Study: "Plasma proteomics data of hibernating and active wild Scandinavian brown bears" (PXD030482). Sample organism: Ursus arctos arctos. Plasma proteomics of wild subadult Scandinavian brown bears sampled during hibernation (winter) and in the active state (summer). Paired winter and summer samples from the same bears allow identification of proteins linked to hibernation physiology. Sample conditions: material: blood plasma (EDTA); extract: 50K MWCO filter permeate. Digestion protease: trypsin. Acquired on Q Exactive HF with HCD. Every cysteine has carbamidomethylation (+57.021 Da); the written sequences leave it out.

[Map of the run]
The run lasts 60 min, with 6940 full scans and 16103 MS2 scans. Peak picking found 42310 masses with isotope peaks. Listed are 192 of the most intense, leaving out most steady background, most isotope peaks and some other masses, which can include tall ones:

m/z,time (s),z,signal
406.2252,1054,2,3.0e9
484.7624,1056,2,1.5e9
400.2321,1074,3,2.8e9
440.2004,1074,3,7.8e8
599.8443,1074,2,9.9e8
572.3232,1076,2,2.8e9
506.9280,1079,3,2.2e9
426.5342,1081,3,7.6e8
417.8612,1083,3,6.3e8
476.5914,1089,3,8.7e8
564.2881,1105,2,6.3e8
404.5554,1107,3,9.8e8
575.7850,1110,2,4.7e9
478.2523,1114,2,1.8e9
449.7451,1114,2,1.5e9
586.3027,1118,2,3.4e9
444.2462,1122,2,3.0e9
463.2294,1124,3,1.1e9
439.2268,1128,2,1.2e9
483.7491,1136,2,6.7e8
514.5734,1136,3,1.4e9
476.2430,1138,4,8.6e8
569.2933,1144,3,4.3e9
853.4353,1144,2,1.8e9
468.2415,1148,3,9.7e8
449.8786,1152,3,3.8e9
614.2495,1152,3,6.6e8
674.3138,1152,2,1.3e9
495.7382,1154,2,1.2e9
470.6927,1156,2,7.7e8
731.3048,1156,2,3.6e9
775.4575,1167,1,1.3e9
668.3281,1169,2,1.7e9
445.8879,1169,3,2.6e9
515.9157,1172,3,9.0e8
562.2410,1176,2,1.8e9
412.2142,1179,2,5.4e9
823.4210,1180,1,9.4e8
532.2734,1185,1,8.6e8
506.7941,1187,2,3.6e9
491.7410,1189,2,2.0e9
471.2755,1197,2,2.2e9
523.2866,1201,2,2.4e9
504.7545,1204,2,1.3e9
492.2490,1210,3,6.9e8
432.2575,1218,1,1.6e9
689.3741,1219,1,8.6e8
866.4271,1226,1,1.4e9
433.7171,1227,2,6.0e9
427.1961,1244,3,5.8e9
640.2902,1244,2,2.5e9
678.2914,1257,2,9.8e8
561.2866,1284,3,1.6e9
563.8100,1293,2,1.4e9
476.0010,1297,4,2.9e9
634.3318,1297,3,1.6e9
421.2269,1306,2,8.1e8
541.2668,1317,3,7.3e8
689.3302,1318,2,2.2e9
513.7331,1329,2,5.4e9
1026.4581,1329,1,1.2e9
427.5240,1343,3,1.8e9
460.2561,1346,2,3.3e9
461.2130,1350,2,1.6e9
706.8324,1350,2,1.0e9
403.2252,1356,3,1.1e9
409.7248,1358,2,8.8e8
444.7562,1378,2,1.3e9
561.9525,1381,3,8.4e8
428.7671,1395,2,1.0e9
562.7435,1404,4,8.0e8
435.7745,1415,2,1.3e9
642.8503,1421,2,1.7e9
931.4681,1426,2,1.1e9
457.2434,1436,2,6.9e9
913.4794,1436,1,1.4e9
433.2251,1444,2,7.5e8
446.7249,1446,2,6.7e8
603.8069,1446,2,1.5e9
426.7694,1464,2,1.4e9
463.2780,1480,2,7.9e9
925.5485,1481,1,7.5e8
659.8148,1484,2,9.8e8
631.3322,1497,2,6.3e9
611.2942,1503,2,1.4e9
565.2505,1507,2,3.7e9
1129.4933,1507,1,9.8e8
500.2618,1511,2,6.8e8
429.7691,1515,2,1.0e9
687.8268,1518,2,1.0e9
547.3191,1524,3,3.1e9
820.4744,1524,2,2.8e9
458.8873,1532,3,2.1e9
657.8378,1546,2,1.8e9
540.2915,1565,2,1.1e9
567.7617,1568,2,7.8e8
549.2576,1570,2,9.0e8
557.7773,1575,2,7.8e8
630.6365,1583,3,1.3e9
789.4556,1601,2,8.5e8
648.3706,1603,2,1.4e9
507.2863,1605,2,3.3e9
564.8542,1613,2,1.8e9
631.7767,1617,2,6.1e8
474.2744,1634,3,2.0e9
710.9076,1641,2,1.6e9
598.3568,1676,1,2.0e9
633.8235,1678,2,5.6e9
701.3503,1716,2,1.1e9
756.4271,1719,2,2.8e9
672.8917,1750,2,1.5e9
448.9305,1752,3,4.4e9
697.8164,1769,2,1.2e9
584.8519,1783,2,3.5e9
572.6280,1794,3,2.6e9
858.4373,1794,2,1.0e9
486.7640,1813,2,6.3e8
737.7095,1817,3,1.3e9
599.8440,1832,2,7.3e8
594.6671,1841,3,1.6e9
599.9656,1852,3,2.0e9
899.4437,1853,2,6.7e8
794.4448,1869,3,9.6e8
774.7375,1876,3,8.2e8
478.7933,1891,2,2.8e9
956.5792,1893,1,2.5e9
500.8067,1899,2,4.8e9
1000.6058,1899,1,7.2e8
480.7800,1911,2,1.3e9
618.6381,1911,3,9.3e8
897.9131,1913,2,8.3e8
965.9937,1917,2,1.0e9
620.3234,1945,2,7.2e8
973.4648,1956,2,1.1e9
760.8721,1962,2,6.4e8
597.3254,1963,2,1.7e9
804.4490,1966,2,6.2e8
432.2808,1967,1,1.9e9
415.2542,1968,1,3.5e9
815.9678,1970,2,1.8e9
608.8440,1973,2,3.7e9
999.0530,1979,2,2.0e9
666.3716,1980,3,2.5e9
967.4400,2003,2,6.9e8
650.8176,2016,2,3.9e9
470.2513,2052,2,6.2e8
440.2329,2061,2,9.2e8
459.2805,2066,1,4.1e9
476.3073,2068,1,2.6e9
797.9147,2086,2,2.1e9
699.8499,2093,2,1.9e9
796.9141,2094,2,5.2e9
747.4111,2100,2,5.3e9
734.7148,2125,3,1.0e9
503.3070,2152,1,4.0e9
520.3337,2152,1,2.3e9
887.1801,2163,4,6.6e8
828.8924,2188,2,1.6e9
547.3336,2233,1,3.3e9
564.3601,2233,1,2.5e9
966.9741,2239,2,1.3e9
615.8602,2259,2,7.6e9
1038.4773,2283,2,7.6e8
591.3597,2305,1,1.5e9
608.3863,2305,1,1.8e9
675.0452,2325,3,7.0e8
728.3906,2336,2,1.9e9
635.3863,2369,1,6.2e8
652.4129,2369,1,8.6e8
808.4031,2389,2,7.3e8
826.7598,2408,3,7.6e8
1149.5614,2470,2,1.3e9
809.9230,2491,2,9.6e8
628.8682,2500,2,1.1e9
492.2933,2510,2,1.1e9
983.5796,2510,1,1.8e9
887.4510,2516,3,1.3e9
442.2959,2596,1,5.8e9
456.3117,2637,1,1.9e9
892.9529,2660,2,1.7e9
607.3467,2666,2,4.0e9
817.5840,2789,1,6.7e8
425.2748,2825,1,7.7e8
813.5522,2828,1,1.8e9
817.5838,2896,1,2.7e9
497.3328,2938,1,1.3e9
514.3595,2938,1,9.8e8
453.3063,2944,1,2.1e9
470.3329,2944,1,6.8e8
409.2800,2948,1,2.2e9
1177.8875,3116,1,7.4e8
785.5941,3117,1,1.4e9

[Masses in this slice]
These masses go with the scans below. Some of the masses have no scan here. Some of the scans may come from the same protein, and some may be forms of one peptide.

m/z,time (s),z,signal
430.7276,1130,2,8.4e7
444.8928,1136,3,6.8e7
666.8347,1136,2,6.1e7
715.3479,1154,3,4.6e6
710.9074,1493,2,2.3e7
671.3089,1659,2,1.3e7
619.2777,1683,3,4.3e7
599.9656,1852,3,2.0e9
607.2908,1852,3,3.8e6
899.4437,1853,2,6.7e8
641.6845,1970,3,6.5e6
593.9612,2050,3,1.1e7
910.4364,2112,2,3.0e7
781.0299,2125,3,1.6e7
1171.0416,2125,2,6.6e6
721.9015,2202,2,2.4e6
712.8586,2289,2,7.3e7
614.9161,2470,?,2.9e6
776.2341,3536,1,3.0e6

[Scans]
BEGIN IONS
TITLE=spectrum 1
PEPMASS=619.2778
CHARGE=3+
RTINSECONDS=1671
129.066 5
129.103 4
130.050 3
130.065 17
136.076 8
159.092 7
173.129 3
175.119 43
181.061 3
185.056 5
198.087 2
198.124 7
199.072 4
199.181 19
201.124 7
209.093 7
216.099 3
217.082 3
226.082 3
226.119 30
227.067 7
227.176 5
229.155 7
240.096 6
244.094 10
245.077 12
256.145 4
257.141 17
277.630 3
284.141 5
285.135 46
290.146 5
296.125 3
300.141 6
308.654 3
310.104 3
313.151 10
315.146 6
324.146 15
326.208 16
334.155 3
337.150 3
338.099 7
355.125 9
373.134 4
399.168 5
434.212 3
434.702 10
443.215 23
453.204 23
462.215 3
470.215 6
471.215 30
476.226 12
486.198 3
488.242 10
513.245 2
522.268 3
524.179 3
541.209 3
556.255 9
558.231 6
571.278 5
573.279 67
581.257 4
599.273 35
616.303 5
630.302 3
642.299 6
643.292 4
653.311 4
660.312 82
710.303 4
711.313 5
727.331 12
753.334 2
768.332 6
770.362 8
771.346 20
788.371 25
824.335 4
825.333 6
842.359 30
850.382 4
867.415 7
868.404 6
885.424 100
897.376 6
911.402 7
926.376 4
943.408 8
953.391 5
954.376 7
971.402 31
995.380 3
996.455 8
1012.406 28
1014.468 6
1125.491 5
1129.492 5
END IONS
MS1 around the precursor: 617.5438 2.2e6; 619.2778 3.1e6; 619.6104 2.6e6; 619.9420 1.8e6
Fragment assignments: Imm-W 159.092, y1 175.119, internal-QS-H2O 198.087, internal-PQ-CO 198.124, internal-QS 216.099, internal-DE-CO 217.082, internal-PQ 226.119, internal-DE-H2O 227.067, internal-QD 244.094, internal-DE 245.077, internal-PW-CO 256.145, a2 257.141, internal-PW 284.141, b2 285.135, y2 290.146, b4 2+ 300.141, internal-PQS 313.151, internal-WQ 315.146, internal-FW 334.155, internal-QDE-H2O 355.125, internal-QDE 373.134, internal-PWD 399.168, y7-H2O 2+ 434.212, y7-NH3 2+ 434.702, y7 2+ 443.215, b3-H2O 453.204, internal-FWQ 462.215, b3 471.215, y3 476.226, internal-SPWD 486.198, y4-NH3 556.255, internal-WQQD 558.231, a4 571.278, y4 573.279, b4 599.273, y5-H2O 642.299, y5 660.312, b5-NH3 710.303, internal-PQSPWD 711.313, b5 727.331, y6-H2O 770.362, y6-NH3 771.346, y6 788.371, b6-NH3 825.333, b6 842.359, y7-H2O 867.415, y7-NH3 868.404, y7 885.424, a7 943.408, b7-H2O 953.391, b7-NH3 954.376, b7 971.402, y8-H2O 996.455, y8 1014.468, y9 1129.492
Potential peptides:
1) HFWQQDEPQSPWDR: firm
Protein: Apolipoprotein A-I (APOA1, A0A452S0P0, Ursus americanus)

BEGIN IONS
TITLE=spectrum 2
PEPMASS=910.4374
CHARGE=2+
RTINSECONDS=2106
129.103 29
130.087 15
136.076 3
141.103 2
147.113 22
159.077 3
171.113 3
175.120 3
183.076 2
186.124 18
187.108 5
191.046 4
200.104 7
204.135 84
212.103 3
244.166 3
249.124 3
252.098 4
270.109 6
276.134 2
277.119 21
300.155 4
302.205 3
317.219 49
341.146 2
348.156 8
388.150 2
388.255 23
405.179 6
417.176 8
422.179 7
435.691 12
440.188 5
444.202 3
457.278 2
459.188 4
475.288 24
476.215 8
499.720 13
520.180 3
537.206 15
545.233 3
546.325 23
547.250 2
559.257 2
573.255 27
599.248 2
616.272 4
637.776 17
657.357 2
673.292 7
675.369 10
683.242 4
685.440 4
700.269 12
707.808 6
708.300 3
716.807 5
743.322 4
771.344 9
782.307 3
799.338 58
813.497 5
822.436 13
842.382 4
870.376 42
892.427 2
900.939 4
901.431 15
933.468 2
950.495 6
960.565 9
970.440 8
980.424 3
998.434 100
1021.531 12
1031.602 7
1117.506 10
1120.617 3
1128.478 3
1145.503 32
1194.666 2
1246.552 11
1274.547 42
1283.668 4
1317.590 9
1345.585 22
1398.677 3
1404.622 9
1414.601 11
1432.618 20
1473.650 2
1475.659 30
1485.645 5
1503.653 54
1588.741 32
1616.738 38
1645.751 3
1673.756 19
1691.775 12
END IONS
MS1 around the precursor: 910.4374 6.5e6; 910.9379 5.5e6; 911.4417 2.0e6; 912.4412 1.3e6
Fragment assignments: y1-H2O 129.103, y1-NH3 130.087, Imm-Y 136.076, y1 147.113, internal-AS 159.077, internal-VA 171.113, y2-H2O 186.124, y2-NH3 187.108, b2-H2O 191.046, internal-AQ 200.104, y2 204.135, internal-FE-CO 249.124, internal-QF 276.134, internal-FE 277.119, y3 317.219, internal-FEA 348.156, y4 388.255, internal-QFE 405.179, b4 422.179, b8 2+ 435.691, y5-H2O 457.278, y5 475.288, internal-AQFE 476.215, b9 2+ 499.720, b5-NH3 520.180, b5 537.206, y6 546.325, b10 2+ 573.255, b11 2+ 637.776, y7-H2O 657.357, b12 2+ 673.292, y7 675.369, b6-NH3 683.242, b6 700.269, b13-H2O 2+ 707.808, b13-NH3 2+ 708.300, b13 2+ 716.807, b14-H2O 2+ 743.322, a7 771.344, b7-NH3 782.307, b7 799.338, y8 822.436, a8 842.382, b8 870.376, p-H2O 2+ 901.431, y9-NH3 933.468, y9 950.495, a9 970.440, b9-H2O 980.424, b9 998.434, y10 1021.531, a10 1117.506, b10-NH3 1128.478, b10 1145.503, a11 1246.552, b11 1274.547, y12 1283.668, a12 1317.590, b12 1345.585, a13 1404.622, b13-H2O 1414.601, b13 1432.618, a14 1475.659, b14-H2O 1485.645, b14 1503.653, a15 1588.741, b15 1616.738, b16 1673.756
Potential peptides:
1) GEGRDYVAQFEASALGK plus a sodium ion in place of a proton (+21.982 Da), site not determined: tentative
2) EGGRDYVAQFEASALGK with a sodium ion in place of a proton (+21.982 Da); the site is not settled: speculative

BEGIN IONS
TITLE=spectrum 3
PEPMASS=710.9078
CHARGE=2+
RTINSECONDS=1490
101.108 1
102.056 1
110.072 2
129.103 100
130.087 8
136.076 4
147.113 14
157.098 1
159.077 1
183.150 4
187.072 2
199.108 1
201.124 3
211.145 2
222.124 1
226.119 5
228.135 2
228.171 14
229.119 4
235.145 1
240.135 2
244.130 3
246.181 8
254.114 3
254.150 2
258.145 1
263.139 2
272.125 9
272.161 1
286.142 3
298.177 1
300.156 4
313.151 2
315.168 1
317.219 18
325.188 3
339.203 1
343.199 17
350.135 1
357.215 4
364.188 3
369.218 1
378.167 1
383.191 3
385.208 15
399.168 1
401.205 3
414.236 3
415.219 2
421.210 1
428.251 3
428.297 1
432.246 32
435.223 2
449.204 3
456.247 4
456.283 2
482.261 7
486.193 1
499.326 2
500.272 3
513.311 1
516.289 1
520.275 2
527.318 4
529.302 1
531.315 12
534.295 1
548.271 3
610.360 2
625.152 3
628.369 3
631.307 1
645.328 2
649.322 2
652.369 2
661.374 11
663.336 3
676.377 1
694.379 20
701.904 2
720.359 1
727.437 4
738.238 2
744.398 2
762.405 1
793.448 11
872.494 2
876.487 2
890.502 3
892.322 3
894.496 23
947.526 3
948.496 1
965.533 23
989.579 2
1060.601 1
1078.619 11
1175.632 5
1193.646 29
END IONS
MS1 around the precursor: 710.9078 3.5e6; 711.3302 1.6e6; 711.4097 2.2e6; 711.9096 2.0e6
Fragment assignments: Imm-K 101.108, y1-H2O 129.103, y1-NH3 130.087, Imm-Y 136.076, y1 147.113, internal-DA-CO 159.077, internal-DA 187.072, internal-TV 201.124, b2-NH3 211.145, b2 228.171, internal-DL 229.119, internal-VY-CO 235.145, internal-KD 244.130, y2 246.181, internal-ATV-H2O 254.150, internal-VY 263.139, internal-ATV 272.161, internal-VDA 286.142, internal-DLA 300.156, y3 317.219, b3-H2O 325.188, b3 343.199, internal-KDL 357.215, internal-TVY 364.188, internal-YVD 378.167, internal-VDAV 385.208, internal-DLAT 401.205, y4-H2O 414.236, y4-NH3 415.219, internal-KDLA 428.251, y4 432.246, internal-ATVY 435.223, internal-YVDA 449.204, b4 456.283, a5 499.326, b5 527.318, y5 531.315, b6-H2O 610.360, b6 628.369, y12-H2O 2+ 652.369, y12 2+ 661.374, y6 694.379, p-H2O 2+ 701.904, b7 727.437, y7 793.448, b8-H2O 872.494, y8-H2O 876.487, b8 890.502, y8 894.496, y9-H2O 947.526, y9 965.533, b9 989.579, y10-H2O 1060.601, y10 1078.619, b11 1175.632, y11 1193.646
Potential peptides:
1) VKDLATVYVDAVK: firm
Protein: Apolipoprotein A-I (APOA1, A0A452S0P0, Ursus americanus)

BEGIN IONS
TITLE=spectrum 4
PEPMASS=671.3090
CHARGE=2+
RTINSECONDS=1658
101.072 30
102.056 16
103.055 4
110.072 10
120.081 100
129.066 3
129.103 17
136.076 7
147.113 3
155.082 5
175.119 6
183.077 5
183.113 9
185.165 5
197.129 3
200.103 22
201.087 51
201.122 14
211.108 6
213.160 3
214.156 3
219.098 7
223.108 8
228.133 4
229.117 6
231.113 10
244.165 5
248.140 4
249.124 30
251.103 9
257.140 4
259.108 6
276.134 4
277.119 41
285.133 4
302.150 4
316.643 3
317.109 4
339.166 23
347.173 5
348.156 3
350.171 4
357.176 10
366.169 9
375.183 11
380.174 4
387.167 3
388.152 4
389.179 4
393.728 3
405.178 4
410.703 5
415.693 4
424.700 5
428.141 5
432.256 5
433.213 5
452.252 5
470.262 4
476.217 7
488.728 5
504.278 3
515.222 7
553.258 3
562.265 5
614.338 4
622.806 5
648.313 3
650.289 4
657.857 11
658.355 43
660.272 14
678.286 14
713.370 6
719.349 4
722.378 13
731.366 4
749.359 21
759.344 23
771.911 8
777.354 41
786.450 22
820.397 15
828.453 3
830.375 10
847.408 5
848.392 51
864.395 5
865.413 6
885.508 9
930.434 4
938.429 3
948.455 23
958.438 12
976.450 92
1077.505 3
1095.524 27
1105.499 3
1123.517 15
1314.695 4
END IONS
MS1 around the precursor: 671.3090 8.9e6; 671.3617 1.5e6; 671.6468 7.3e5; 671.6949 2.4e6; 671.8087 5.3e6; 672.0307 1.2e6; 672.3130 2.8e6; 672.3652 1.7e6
Fragment assignments: Imm-Q 101.072, a1 102.056, Imm-F 120.081, Imm-Y 136.076, internal-AQ 200.103, y2-H2O 201.087, y2 219.098, internal-QF-CO 248.140, internal-FE-CO 249.124, internal-FE-H2O 259.108, internal-QF 276.134, internal-FE 277.119, internal-AQF 347.173, y3-H2O 348.156, y3 366.169, b7-H2O 2+ 380.174, internal-QFE-H2O 387.167, b7 2+ 389.179, internal-QFE 405.178, b8-H2O 2+ 415.693, b8 2+ 424.700, y4-H2O 476.217, b9 2+ 488.728, b5 515.222, b10-H2O 2+ 553.258, b10 2+ 562.265, a6 650.289, b6-H2O 660.272, b6 678.286, a7 749.359, b7-H2O 759.344, b7 777.354, a8 820.397, b8-H2O 830.375, b8 848.392, a9 948.455, b9-H2O 958.438, b9 976.450, a10 1095.524, b10-H2O 1105.499, b10 1123.517
Potential peptides:
1) EGGRDYVAQFEA: firm
Protein: Apolipoprotein A-I (APOA1, A0A452S0P0, Ursus americanus)

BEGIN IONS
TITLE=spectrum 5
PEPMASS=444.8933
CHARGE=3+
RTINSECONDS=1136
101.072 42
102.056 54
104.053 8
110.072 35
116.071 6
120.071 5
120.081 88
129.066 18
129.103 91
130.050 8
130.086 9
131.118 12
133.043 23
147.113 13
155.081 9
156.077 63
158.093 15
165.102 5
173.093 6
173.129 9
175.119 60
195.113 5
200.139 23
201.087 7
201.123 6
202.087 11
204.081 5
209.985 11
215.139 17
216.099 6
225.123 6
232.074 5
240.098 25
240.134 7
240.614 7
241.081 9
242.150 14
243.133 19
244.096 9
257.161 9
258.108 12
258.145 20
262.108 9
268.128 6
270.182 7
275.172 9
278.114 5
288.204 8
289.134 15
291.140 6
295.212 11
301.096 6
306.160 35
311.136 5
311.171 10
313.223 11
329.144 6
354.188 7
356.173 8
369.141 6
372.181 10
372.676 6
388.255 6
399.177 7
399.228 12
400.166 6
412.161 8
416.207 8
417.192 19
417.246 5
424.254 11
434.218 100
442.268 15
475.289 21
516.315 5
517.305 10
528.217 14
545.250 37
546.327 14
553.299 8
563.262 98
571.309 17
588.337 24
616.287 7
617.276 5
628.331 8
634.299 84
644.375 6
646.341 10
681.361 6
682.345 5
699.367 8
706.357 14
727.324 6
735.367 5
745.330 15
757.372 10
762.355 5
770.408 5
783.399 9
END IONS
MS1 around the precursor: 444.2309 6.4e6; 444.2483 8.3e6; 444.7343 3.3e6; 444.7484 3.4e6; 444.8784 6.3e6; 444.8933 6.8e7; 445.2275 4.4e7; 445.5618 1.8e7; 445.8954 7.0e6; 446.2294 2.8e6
Fragment assignments: Imm-Q 101.072, Imm-E 102.056, Imm-M 104.053, y1-NH3 158.093, y1 175.119, b2 200.139, y2-NH3 289.134, b3-H2O 295.212, y2 306.160, internal-EQA-H2O 311.136, b3 313.223, internal-EQA 329.144, y6-H2O 2+ 372.676, y3-H2O 416.207, y3-NH3 417.192, b4-H2O 424.254, y3 434.218, b4 442.268, y4-H2O 545.250, b5-H2O 553.299, y4 563.262, b5 571.309, y5-H2O 616.287, y5-NH3 617.276, y5 634.299, b6-H2O 681.361, b6-NH3 682.345, b6 699.367, y6-NH3 745.330, y6 762.355, b7 770.408
Potential peptides:
1) AKLEEQAEQMR: firm
Protein: Apolipoprotein E (APOE, A0A384BKM2, Ursus maritimus)

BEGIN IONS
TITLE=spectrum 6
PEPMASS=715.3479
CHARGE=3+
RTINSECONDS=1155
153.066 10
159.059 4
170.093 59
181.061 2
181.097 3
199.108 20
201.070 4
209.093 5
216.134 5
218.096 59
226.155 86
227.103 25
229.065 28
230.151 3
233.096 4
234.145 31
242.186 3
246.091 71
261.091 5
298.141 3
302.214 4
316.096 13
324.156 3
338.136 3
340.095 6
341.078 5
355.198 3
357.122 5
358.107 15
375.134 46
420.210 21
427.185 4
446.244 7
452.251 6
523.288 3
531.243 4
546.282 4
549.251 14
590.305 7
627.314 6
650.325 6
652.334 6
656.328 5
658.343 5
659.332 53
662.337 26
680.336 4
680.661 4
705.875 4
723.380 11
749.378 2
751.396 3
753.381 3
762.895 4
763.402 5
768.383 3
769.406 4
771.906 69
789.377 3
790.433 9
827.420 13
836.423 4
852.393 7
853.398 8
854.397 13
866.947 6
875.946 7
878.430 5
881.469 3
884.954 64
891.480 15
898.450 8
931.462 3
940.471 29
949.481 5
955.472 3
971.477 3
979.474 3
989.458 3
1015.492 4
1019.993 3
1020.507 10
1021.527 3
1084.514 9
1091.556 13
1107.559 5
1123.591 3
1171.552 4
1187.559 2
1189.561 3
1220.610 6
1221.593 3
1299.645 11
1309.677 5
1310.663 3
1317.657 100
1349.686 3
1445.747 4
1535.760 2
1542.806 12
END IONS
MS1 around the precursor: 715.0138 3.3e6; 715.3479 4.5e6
Fragment assignments: internal-EP-CO 199.108, internal-EP-H2O 209.093, y2-H2O 216.134, internal-PK 226.155, internal-EP 227.103, b2-H2O 229.065, internal-TK 230.151, internal-ME-CO 233.096, y2 234.145, internal-KL 242.186, internal-ME 261.091, internal-PEA 298.141, internal-PEP 324.156, internal-EPK 355.198, b3-H2O 358.107, y4 420.210, internal-PEAE 427.185, y8 2+ 446.244, internal-PEPK 452.251, internal-PKPEA 523.288, y5-H2O 531.243, y10 2+ 546.282, y5 549.251, y16 3+ 590.305, y12-H2O 2+ 650.325, internal-PKPEAE 652.334, internal-PEAETK 656.328, y12 2+ 659.332, y6 662.337, y13 2+ 723.380, y14-H2O 2+ 762.895, y14-H2O 2+ M+1 763.402, y14 2+ 771.906, b14-H2O 2+ 789.377, y7 790.433, y15-H2O 2+ 827.420, y15 2+ 836.423, b15-NH3 2+ 854.397, y16-H2O 2+ 875.946, y16 2+ 884.954, y8 891.480, y17-H2O 2+ 940.471, y17 2+ 949.481, y10 1091.556, y11 1220.610, y12-H2O 1299.645, y12 1317.657, y13 1445.747, y14 1542.806
Potential peptides:
1) DMEPEPKPEAETKLEGESK: good
Protein: Apolipoprotein E (APOE, A0A384BKM2, Ursus maritimus)

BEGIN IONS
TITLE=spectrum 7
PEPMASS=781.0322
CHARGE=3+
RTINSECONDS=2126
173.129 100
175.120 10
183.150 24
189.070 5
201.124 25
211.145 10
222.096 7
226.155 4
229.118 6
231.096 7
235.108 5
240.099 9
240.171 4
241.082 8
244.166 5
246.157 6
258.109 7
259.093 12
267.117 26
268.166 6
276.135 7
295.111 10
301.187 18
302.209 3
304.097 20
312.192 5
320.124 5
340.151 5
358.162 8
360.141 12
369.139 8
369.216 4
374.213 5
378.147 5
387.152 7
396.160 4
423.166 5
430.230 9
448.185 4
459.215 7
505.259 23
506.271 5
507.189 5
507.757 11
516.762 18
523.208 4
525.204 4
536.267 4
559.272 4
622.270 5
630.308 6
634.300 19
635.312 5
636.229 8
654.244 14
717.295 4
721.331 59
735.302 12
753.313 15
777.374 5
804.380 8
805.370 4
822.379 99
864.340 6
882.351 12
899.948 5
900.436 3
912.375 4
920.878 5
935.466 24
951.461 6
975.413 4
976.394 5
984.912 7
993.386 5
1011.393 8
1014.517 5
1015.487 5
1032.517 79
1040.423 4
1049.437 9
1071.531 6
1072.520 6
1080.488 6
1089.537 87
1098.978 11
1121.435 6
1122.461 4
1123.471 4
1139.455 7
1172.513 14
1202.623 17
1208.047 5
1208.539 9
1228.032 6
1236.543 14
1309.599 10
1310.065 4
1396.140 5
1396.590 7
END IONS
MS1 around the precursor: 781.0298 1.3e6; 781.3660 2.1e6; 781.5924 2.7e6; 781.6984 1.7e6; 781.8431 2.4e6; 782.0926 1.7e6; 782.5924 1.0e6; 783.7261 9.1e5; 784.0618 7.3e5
Fragment assignments: y1 175.120, internal-PL-CO 183.150, internal-EV-CO 201.124, internal-PL 211.145, internal-EV 229.118, internal-TE 231.096, internal-EQ-H2O 240.099, internal-EE-H2O 241.082, y2 246.157, internal-EQ 258.109, internal-EE 259.093, a2 267.117, internal-LGP 268.166, b2 295.111, internal-PLT 312.192, internal-EEV-H2O 340.151, internal-EEV 358.162, internal-TEE 360.141, internal-EEQ-H2O 369.139, internal-GPLT 369.216, y3 374.213, b3-H2O 378.147, internal-EEQ 387.152, b3 396.160, y4 505.259, b4-H2O 507.189, y9-H2O 2+ 507.757, y9 2+ 516.762, internal-YTEE 523.208, b4 525.204, y10-H2O 2+ 536.267, y5 634.300, b5-H2O 636.229, b5 654.244, y6 721.331, b6-H2O 735.302, b6 753.313, y7 822.379, b7-H2O 864.340, b7 882.351, y16-H2O 2+ 899.948, y16-NH3 2+ 900.436, y8 935.466, b8-H2O 993.386, b8 1011.393, y9-H2O 1014.517, y9-NH3 1015.487, y9 1032.517, y10-H2O 1071.531, y10-NH3 1072.520, y10 1089.537, b9-H2O 1121.435, b9 1139.455, y11 1202.623
Potential peptides:
1) MYTEEVEEQLGPLTSEMQAR: firm
Protein: Apolipoprotein E (APOE, A0A384BKM2, Ursus maritimus)

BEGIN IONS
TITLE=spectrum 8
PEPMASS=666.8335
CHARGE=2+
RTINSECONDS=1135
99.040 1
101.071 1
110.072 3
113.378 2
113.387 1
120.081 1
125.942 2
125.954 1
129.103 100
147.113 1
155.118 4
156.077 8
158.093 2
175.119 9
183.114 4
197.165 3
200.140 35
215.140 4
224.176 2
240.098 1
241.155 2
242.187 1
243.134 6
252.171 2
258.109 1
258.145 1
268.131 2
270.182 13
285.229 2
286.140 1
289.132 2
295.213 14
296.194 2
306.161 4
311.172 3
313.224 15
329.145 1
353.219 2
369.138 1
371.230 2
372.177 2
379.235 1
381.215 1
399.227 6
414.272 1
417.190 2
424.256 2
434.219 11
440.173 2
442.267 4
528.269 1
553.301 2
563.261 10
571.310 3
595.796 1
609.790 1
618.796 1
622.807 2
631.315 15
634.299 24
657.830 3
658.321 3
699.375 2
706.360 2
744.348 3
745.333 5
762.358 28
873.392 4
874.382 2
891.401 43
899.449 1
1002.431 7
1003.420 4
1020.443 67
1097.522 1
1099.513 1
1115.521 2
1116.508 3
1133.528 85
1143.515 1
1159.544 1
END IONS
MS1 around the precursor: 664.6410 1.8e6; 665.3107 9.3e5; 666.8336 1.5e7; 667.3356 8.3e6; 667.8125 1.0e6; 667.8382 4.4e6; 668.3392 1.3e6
The same neutral mass as scan 5, at another charge and at about the same time. Shared peaks include scan 5's b5, b6, y1, y2, y3, y4, y5 and y6.
Fragment assignments: Imm-Q 101.071, y1-NH3 158.093, y1 175.119, b2-NH3 183.114, b2 200.140, internal-LE-CO 215.140, internal-EQ-H2O 240.098, internal-KL 242.187, internal-LE 243.134, internal-EQ 258.109, a3 285.229, y2-NH3 289.132, b3-H2O 295.213, b3-NH3 296.194, y2 306.161, b3 313.224, internal-EQA 329.145, internal-KLE-H2O 353.219, internal-KLE 371.230, internal-LEE 372.177, a4 414.272, y3-NH3 417.190, b4-H2O 424.256, y3 434.219, b4 442.267, b5-H2O 553.301, y4 563.261, b5 571.310, y10-NH3 2+ 622.807, y10 2+ 631.315, y5 634.299, p-H2O 2+ 657.830, p-NH3 2+ 658.321, b6 699.375, y6-H2O 744.348, y6-NH3 745.333, y6 762.358, y7-H2O 873.392, y7-NH3 874.382, y7 891.401, b8 899.449, y8-H2O 1002.431, y8-NH3 1003.420, y8 1020.443, y9-H2O 1115.521, y9-NH3 1116.508, y9 1133.528
Potential peptides:
1) AKLEEQAEQMR: firm
Protein: Apolipoprotein E (APOE, A0A384BKM2, Ursus maritimus)

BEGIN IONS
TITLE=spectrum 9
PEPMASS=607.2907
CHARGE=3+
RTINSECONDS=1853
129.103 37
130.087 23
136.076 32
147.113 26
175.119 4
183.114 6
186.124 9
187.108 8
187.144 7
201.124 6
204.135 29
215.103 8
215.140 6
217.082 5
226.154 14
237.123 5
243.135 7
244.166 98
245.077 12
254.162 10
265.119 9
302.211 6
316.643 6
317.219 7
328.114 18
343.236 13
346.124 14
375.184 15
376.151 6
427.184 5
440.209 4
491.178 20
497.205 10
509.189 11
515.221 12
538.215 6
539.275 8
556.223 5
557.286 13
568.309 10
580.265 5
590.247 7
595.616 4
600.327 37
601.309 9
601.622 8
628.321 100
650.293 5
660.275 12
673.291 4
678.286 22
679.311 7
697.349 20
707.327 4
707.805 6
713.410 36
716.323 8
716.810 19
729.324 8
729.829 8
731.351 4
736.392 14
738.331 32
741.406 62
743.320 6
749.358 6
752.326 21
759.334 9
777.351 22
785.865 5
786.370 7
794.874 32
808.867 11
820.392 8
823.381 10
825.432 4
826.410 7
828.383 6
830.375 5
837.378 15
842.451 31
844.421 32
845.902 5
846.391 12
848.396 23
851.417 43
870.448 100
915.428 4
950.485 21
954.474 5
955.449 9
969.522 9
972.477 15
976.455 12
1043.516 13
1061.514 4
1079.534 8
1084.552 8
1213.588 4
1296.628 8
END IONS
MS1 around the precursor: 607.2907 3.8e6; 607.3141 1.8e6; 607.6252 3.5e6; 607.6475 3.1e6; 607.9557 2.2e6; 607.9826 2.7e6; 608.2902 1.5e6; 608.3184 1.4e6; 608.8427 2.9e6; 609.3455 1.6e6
Relative to scan 4, this peptide measures about 478.25 Da heavier. Recurring here: that scan's b5, b6, b7, b8 and b9. Shifted by that mass: scan 4's y2 to 697.349 (y7 here), y3 to 844.421 (y8 here).
Fragment assignments: y1-H2O 129.103, y1-NH3 130.087, Imm-Y 136.076, y1 147.113, y2-H2O 186.124, y2-NH3 187.108, y2 204.135, y3 317.219, b5-H2O 497.205, b5 515.221, p-NH3 3+ 601.622, a6 650.293, b6-H2O 660.275, b12 2+ 673.291, b6 678.286, y7 697.349, b13-H2O 2+ 707.805, b13 2+ 716.810, b14-H2O 2+ 743.320, a7 749.358, b14 2+ 752.326, b7-H2O 759.334, b7 777.351, b15 2+ 808.867, a8 820.392, y8-H2O 826.410, b16-H2O 2+ 828.383, b8-H2O 830.375, b16 2+ 837.378, y8 844.421, y16 2+ 845.902, b8 848.396, y9-H2O 954.474, y9-NH3 955.449, y9 972.477, b9 976.455, y10 1043.516
Potential peptides:
1) EGGRDYVAQFEASALGK, carrying a sodium ion in place of a proton (+21.982 Da) at an undetermined site: good
Protein: Apolipoprotein A-I (APOA1, A0A452S0P0, Ursus americanus)

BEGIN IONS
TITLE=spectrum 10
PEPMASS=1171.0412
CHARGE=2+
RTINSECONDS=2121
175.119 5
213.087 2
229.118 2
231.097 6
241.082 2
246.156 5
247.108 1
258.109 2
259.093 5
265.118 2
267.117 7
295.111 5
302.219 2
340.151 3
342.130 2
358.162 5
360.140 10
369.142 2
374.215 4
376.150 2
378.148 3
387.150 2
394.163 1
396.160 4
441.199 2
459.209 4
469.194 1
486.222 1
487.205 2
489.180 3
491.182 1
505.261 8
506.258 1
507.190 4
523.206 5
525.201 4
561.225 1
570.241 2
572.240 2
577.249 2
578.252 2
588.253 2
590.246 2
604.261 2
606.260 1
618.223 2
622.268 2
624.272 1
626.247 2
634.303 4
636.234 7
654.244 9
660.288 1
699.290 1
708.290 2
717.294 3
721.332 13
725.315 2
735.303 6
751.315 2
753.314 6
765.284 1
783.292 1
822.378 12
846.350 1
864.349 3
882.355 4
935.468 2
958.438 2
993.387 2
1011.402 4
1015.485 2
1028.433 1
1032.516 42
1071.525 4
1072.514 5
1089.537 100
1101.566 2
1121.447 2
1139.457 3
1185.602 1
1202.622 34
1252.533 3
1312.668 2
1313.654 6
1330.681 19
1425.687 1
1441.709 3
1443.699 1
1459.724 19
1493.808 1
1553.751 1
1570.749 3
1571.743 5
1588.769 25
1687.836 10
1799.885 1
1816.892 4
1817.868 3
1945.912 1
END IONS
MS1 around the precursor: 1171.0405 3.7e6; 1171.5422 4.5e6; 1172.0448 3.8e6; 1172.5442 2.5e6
The same neutral mass as scan 7, in a different charge state and at about the same time. The peaks in common include that scan's y4, y5, y6, y7, y8, y9, y10 and y11.
Fragment assignments: y1 175.119, internal-TE-H2O 213.087, internal-EV 229.118, internal-TE 231.097, internal-EE-H2O 241.082, y2 246.156, internal-YT-H2O 247.108, internal-EQ 258.109, internal-EE 259.093, internal-YT 265.118, a2 267.117, b2 295.111, internal-EEV-H2O 340.151, internal-TEE-H2O 342.130, internal-EEV 358.162, internal-TEE 360.140, internal-EEQ-H2O 369.142, y3 374.215, internal-YTE-H2O 376.150, b3-H2O 378.148, internal-EEQ 387.150, internal-YTE 394.163, b3 396.160, internal-TEEV 459.209, internal-VEEQ 486.222, internal-EEVE 487.205, y4 505.261, b4-H2O 507.190, internal-YTEE 523.206, b4 525.201, a5 626.247, y5 634.303, b5-H2O 636.234, b5 654.244, y6 721.332, a6 725.315, b6-H2O 735.303, b6 753.314, y7 822.378, b7-H2O 864.349, b7 882.355, y8 935.468, b8-H2O 993.387, b8 1011.402, y9-NH3 1015.485, y9 1032.516, y10-H2O 1071.525, y10-NH3 1072.514, y10 1089.537, b9-H2O 1121.447, b9 1139.457, y11-NH3 1185.602, y11 1202.622, b10 1252.533, y12-H2O 1312.668, y12-NH3 1313.654, y12 1330.681, y13-H2O 1441.709, y13 1459.724, y14-H2O 1570.749, y14-NH3 1571.743, y14 1588.769, y15 1687.836, y16 1816.892, y17 1945.912
Potential peptides:
1) MYTEEVEEQLGPLTSEMQAR: firm
Protein: Apolipoprotein E (APOE, A0A384BKM2, Ursus maritimus)

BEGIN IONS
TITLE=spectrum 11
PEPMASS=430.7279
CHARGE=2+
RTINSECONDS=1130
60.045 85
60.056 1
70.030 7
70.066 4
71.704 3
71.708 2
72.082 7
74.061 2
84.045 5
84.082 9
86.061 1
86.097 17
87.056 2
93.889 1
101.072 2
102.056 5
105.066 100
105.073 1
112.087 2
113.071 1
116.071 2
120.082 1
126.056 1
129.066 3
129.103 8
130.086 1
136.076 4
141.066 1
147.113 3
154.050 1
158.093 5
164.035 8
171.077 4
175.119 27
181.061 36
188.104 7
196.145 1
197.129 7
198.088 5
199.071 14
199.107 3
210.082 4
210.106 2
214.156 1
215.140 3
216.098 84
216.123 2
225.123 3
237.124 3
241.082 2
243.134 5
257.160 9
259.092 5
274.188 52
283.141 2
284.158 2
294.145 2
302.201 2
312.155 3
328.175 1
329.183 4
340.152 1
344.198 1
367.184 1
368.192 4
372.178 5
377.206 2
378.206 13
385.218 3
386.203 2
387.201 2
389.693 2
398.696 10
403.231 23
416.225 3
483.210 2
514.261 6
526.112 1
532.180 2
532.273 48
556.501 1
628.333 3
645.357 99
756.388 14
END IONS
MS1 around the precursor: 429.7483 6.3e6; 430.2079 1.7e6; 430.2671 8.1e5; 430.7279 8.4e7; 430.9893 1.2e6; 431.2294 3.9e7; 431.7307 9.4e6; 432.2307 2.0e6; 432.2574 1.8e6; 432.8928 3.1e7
Fragment assignments: a1 60.045, Imm-V 72.082, Imm-E-H2O 84.045, Imm-L/I 86.097, Imm-Q 101.072, Imm-E 102.056, Imm-R-NH3 112.087, y1-NH3 158.093, y1 175.119, a2 188.104, b2-H2O 198.088, b2-NH3 199.071, internal-LE-CO 215.140, b2 216.098, internal-LE-H2O 225.123, internal-EE-H2O 241.082, internal-LE 243.134, y2-NH3 257.160, internal-EE 259.092, y2 274.188, b3-NH3 312.155, b3 329.183, internal-LEE 372.178, y6-H2O 2+ 378.206, y3-H2O 385.218, y3-NH3 386.203, y3 403.231, y4-H2O 514.261, y4 532.273, y5-NH3 628.333, y5 645.357, y6-NH3 756.388
Potential peptides:
1) SQLEEVR: firm
Protein: Apolipoprotein E (APOE, A0A384BKM2, Ursus maritimus)

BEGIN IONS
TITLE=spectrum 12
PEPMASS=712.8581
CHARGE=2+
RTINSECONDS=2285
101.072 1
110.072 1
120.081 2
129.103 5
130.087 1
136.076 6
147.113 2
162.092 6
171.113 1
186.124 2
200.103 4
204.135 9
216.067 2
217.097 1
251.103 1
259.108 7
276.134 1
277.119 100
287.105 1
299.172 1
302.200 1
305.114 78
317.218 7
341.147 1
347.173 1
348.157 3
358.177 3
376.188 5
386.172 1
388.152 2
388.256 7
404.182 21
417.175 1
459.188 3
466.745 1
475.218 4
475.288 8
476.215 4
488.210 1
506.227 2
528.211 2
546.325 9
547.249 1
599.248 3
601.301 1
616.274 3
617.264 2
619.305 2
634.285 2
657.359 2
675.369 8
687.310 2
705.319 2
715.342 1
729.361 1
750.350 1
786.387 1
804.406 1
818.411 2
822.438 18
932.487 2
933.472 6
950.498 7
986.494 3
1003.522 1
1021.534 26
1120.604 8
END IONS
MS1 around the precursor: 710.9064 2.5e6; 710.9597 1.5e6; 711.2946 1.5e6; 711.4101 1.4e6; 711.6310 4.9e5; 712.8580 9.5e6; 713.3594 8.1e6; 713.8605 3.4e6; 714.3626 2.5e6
Compared with scan 9, the neutral mass is about 395.15 Da lighter. Recurring here: that scan's y1, y2 and y3.
Fragment assignments: Imm-Q 101.072, Imm-F 120.081, y1-H2O 129.103, y1-NH3 130.087, Imm-Y 136.076, y1 147.113, internal-VA 171.113, y2-H2O 186.124, internal-AQ 200.103, y2 204.135, internal-QF 276.134, a2 277.119, b2-H2O 287.105, internal-VAQ 299.172, b2 305.114, y3 317.218, internal-AQF 347.173, internal-FEA 348.157, a3 376.188, b3-H2O 386.172, y4 388.256, b3 404.182, y9-H2O 2+ 466.745, b4 475.218, y5 475.288, internal-AQFE 476.215, y6 546.325, y7-H2O 657.359, y7 675.369, b6 750.350, y8 822.438, y9-H2O 932.487, y9-NH3 933.472, y9 950.498, y10-H2O 1003.522, y10 1021.534, y11 1120.604
Potential peptides:
1) (+26.02)-DYVAQFEASALGK: good
Protein: Apolipoprotein A-I (APOA1, A0A452S0P0, Ursus americanus)

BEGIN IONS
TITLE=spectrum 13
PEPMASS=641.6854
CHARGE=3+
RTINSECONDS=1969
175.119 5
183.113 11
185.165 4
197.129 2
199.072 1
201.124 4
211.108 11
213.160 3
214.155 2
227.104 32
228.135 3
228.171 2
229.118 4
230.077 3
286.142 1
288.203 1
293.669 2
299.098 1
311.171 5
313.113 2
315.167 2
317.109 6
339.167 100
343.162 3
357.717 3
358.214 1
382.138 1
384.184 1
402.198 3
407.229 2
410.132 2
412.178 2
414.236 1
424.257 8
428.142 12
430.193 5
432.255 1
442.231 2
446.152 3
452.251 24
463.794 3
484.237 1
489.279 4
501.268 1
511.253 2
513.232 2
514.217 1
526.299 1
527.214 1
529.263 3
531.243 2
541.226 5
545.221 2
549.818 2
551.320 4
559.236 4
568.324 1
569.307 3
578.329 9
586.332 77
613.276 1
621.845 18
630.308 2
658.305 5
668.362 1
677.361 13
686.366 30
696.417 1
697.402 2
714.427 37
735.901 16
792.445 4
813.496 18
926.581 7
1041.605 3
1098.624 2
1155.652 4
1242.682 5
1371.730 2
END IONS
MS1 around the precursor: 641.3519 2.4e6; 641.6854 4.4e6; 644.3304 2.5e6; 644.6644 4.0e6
Fragment assignments: -
Potential peptides: unassigned

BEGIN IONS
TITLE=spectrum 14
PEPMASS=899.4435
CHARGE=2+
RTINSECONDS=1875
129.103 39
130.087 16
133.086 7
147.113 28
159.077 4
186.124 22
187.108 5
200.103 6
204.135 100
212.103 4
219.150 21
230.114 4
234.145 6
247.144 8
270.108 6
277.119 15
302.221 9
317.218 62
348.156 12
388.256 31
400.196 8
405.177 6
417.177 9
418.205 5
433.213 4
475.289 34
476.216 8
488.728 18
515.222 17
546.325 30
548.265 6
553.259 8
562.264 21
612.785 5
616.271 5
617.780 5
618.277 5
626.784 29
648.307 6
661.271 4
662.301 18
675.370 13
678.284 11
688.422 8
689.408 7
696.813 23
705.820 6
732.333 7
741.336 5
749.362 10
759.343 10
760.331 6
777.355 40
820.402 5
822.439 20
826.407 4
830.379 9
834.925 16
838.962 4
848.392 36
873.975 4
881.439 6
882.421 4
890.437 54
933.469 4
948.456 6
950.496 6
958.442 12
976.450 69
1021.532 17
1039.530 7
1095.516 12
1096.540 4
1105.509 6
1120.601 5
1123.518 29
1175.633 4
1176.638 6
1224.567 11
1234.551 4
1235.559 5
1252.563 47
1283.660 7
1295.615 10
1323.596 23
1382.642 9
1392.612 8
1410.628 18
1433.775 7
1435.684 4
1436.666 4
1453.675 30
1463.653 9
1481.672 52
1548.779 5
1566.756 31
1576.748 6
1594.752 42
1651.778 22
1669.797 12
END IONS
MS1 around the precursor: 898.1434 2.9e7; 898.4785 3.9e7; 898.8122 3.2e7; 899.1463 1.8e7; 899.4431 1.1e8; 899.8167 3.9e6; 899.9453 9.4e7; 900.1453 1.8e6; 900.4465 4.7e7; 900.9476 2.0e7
Compared with scan 9, this peptide measures about 21.98 Da lighter. Shared peaks include that scan's b5, b6, b7, b8, b9, y1, y2 and y3. Moved by the same mass, divided by the ion's charge: that scan's b12 2+ to 662.301, b13 2+ to 705.820, b14 2+ to 741.336, y7 to 675.370, y8 to 822.439.
Fragment assignments: y1-H2O 129.103, y1-NH3 130.087, y1 147.113, a2 159.077, y2-H2O 186.124, y2-NH3 187.108, internal-AQ 200.103, y2 204.135, internal-ASA-H2O 212.103, internal-ASA 230.114, internal-FE 277.119, y3 317.218, internal-FEA 348.156, y4 388.256, b4 400.196, internal-QFE 405.177, y5 475.289, internal-AQFE 476.216, b9 2+ 488.728, b5 515.222, y6 546.325, b10-H2O 2+ 553.259, b10 2+ 562.264, b11-H2O 2+ 617.780, b11-NH3 2+ 618.277, b11 2+ 626.784, b12 2+ 662.301, y7 675.370, b6 678.284, b13-H2O 2+ 696.813, b13 2+ 705.820, b14-H2O 2+ 732.333, b14 2+ 741.336, a7 749.362, b7-H2O 759.343, b7-NH3 760.331, b7 777.355, y8 822.439, y16-NH3 2+ 826.407, b8-H2O 830.379, y16 2+ 834.925, b8 848.392, p-H2O 2+ 890.437, y9-NH3 933.469, a9 948.456, y9 950.496, b9-H2O 958.442, b9 976.450, y10 1021.532, a10 1095.516, b10-H2O 1105.509, y11 1120.601, b10 1123.518, a11 1224.567, b11-H2O 1234.551, b11-H2O M+1 1235.559, b11 1252.563, y12 1283.660, b12 1323.596, a13 1382.642, b13-H2O 1392.612, b13 1410.628, a14 1453.675, b14-H2O 1463.653, b14 1481.672, a15 1566.756, b15-H2O 1576.748, b15 1594.752, b16 1651.778
Potential peptides:
1) EGGRDYVAQFEASALGK: firm
Protein: Apolipoprotein A-I (APOA1, A0A452S0P0, Ursus americanus)

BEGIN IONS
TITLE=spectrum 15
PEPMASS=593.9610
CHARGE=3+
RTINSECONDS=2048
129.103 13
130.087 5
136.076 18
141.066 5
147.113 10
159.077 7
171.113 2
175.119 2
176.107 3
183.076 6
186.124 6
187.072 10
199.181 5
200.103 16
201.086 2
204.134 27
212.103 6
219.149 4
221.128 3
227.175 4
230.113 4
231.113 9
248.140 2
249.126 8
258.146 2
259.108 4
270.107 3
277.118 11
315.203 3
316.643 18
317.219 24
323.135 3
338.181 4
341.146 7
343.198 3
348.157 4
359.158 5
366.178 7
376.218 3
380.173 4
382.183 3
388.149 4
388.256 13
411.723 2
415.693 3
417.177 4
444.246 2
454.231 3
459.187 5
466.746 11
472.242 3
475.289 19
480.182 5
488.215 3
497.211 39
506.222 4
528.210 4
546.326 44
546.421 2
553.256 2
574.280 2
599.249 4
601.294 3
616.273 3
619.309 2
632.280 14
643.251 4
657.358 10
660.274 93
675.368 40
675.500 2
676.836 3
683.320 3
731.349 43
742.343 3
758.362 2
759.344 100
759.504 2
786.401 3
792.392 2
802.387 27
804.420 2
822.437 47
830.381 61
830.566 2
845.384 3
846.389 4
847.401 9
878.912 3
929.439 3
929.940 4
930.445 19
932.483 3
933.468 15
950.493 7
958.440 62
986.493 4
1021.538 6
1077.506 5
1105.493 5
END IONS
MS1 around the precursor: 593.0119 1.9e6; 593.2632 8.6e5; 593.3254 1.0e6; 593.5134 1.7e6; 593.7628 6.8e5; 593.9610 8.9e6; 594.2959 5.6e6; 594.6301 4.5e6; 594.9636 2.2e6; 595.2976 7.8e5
Compared with scan 14, this peptide measures about 18.01 Da lighter. Recurring here: that scan's y3, y4, y5, y6, y7, y8, y9 and y10. Moved by the same mass: that scan's b5 to 497.211, b6 to 660.274, b7 to 759.344, b8 to 830.381, b9 to 958.440.
Fragment assignments: y1-H2O 129.103, y1-NH3 130.087, Imm-Y 136.076, y1 147.113, a2 159.077, internal-VA 171.113, internal-EA-H2O 183.076, y2-H2O 186.124, b2 187.072, internal-AQ 200.103, internal-EA 201.086, y2 204.134, internal-ASA-H2O 212.103, internal-ASA 230.113, internal-FE-CO 249.126, internal-FE-H2O 259.108, internal-FE 277.118, y3 317.219, internal-ASAL 343.198, internal-FEA 348.157, internal-EASA 359.158, b7 2+ 380.173, b4-H2O 382.183, y4 388.256, y8 2+ 411.723, b8 2+ 415.693, y9-H2O 2+ 466.746, y5 475.289, b5-NH3 480.182, b5 497.211, y6 546.326, b10 2+ 553.256, a6 632.280, b6-NH3 643.251, y7-H2O 657.358, b6 660.274, y7 675.368, a7 731.349, b7 759.344, a8 802.387, y8-H2O 804.420, y8 822.437, b8 830.381, a9 930.445, y9-H2O 932.483, y9-NH3 933.468, y9 950.493, b9 958.440, y10 1021.538
Potential peptides:
1) EGGRD(-18.01)YVAQFEASALGK: fair
2) E(-18.01)GGRDYVAQFEASALGK: speculative
Protein: Apolipoprotein A-I (APOA1, A0A452S0P0, Ursus americanus), if the peptide is right

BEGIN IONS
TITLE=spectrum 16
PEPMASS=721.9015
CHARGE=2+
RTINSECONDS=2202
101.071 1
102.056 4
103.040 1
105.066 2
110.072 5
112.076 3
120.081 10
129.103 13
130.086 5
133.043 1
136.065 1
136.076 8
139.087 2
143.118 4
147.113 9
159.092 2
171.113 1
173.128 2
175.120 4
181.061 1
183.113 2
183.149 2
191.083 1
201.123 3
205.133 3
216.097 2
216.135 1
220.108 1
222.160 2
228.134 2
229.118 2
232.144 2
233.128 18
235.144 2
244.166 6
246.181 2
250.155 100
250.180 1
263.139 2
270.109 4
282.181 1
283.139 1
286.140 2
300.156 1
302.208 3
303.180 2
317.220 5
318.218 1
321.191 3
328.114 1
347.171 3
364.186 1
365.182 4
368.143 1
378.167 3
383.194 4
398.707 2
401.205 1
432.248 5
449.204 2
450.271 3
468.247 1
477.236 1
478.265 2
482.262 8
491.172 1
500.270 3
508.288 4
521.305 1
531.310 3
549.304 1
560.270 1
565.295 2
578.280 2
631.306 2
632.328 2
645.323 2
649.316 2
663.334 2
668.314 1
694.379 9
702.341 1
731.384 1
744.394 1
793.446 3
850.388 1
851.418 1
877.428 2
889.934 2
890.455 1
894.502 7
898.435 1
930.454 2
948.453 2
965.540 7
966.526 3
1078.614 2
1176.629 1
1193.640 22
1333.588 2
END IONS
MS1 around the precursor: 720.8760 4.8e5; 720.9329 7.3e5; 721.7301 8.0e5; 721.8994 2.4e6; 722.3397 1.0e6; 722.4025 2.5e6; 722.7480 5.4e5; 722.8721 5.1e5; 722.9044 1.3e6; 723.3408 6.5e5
Fragment assignments: -
Potential peptides: not identified

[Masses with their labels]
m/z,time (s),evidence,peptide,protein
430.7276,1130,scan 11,SQLEEVR,APOE
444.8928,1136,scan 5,AKLEEQAEQMR,APOE
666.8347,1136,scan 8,AKLEEQAEQMR,APOE
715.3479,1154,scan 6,DMEPEPKPEAETKLEGESK,APOE
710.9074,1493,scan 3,VKDLATVYVDAVK,APOA1
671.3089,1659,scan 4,EGGRDYVAQFEA,APOA1
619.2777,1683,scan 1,HFWQQDEPQSPWDR,APOA1
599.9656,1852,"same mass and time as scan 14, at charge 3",EGGRDYVAQFEASALGK,APOA1
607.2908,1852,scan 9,EGGRDYVAQFEASALGK + a sodium ion in place of a proton (+21.982 Da) (site open),APOA1
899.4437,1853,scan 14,EGGRDYVAQFEASALGK,APOA1
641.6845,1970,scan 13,unknown,-
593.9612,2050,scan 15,EGGRD(-18.01)YVAQFEASALGK (uncertain),"APOA1, if the peptide is right"
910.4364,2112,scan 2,GEGRDYVAQFEASALGK + a sodium ion in place of a proton (+21.982 Da) (site open) (uncertain),-
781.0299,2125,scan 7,MYTEEVEEQLGPLTSEMQAR,APOE
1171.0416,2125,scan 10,MYTEEVEEQLGPLTSEMQAR,APOE
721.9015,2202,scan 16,unknown,-
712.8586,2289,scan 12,(+26.02)-DYVAQFEASALGK,APOA1
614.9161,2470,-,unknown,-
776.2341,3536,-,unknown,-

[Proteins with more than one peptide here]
- Scans 1, 3, 4, 9, 12 and 14: 5 peptides of Apolipoprotein A-I (APOA1, A0A452S0P0, Ursus americanus). These scans cover residues 20-63 of its 266 residues. Scan 15 may belong here too.
- Scans 5, 6, 7, 8, 10 and 11: 4 peptides of Apolipoprotein E (APOE, A0A384BKM2, Ursus maritimus). These scans cover residues 19-37, 97-116, 251-257 and 265-275 of its 323 residues.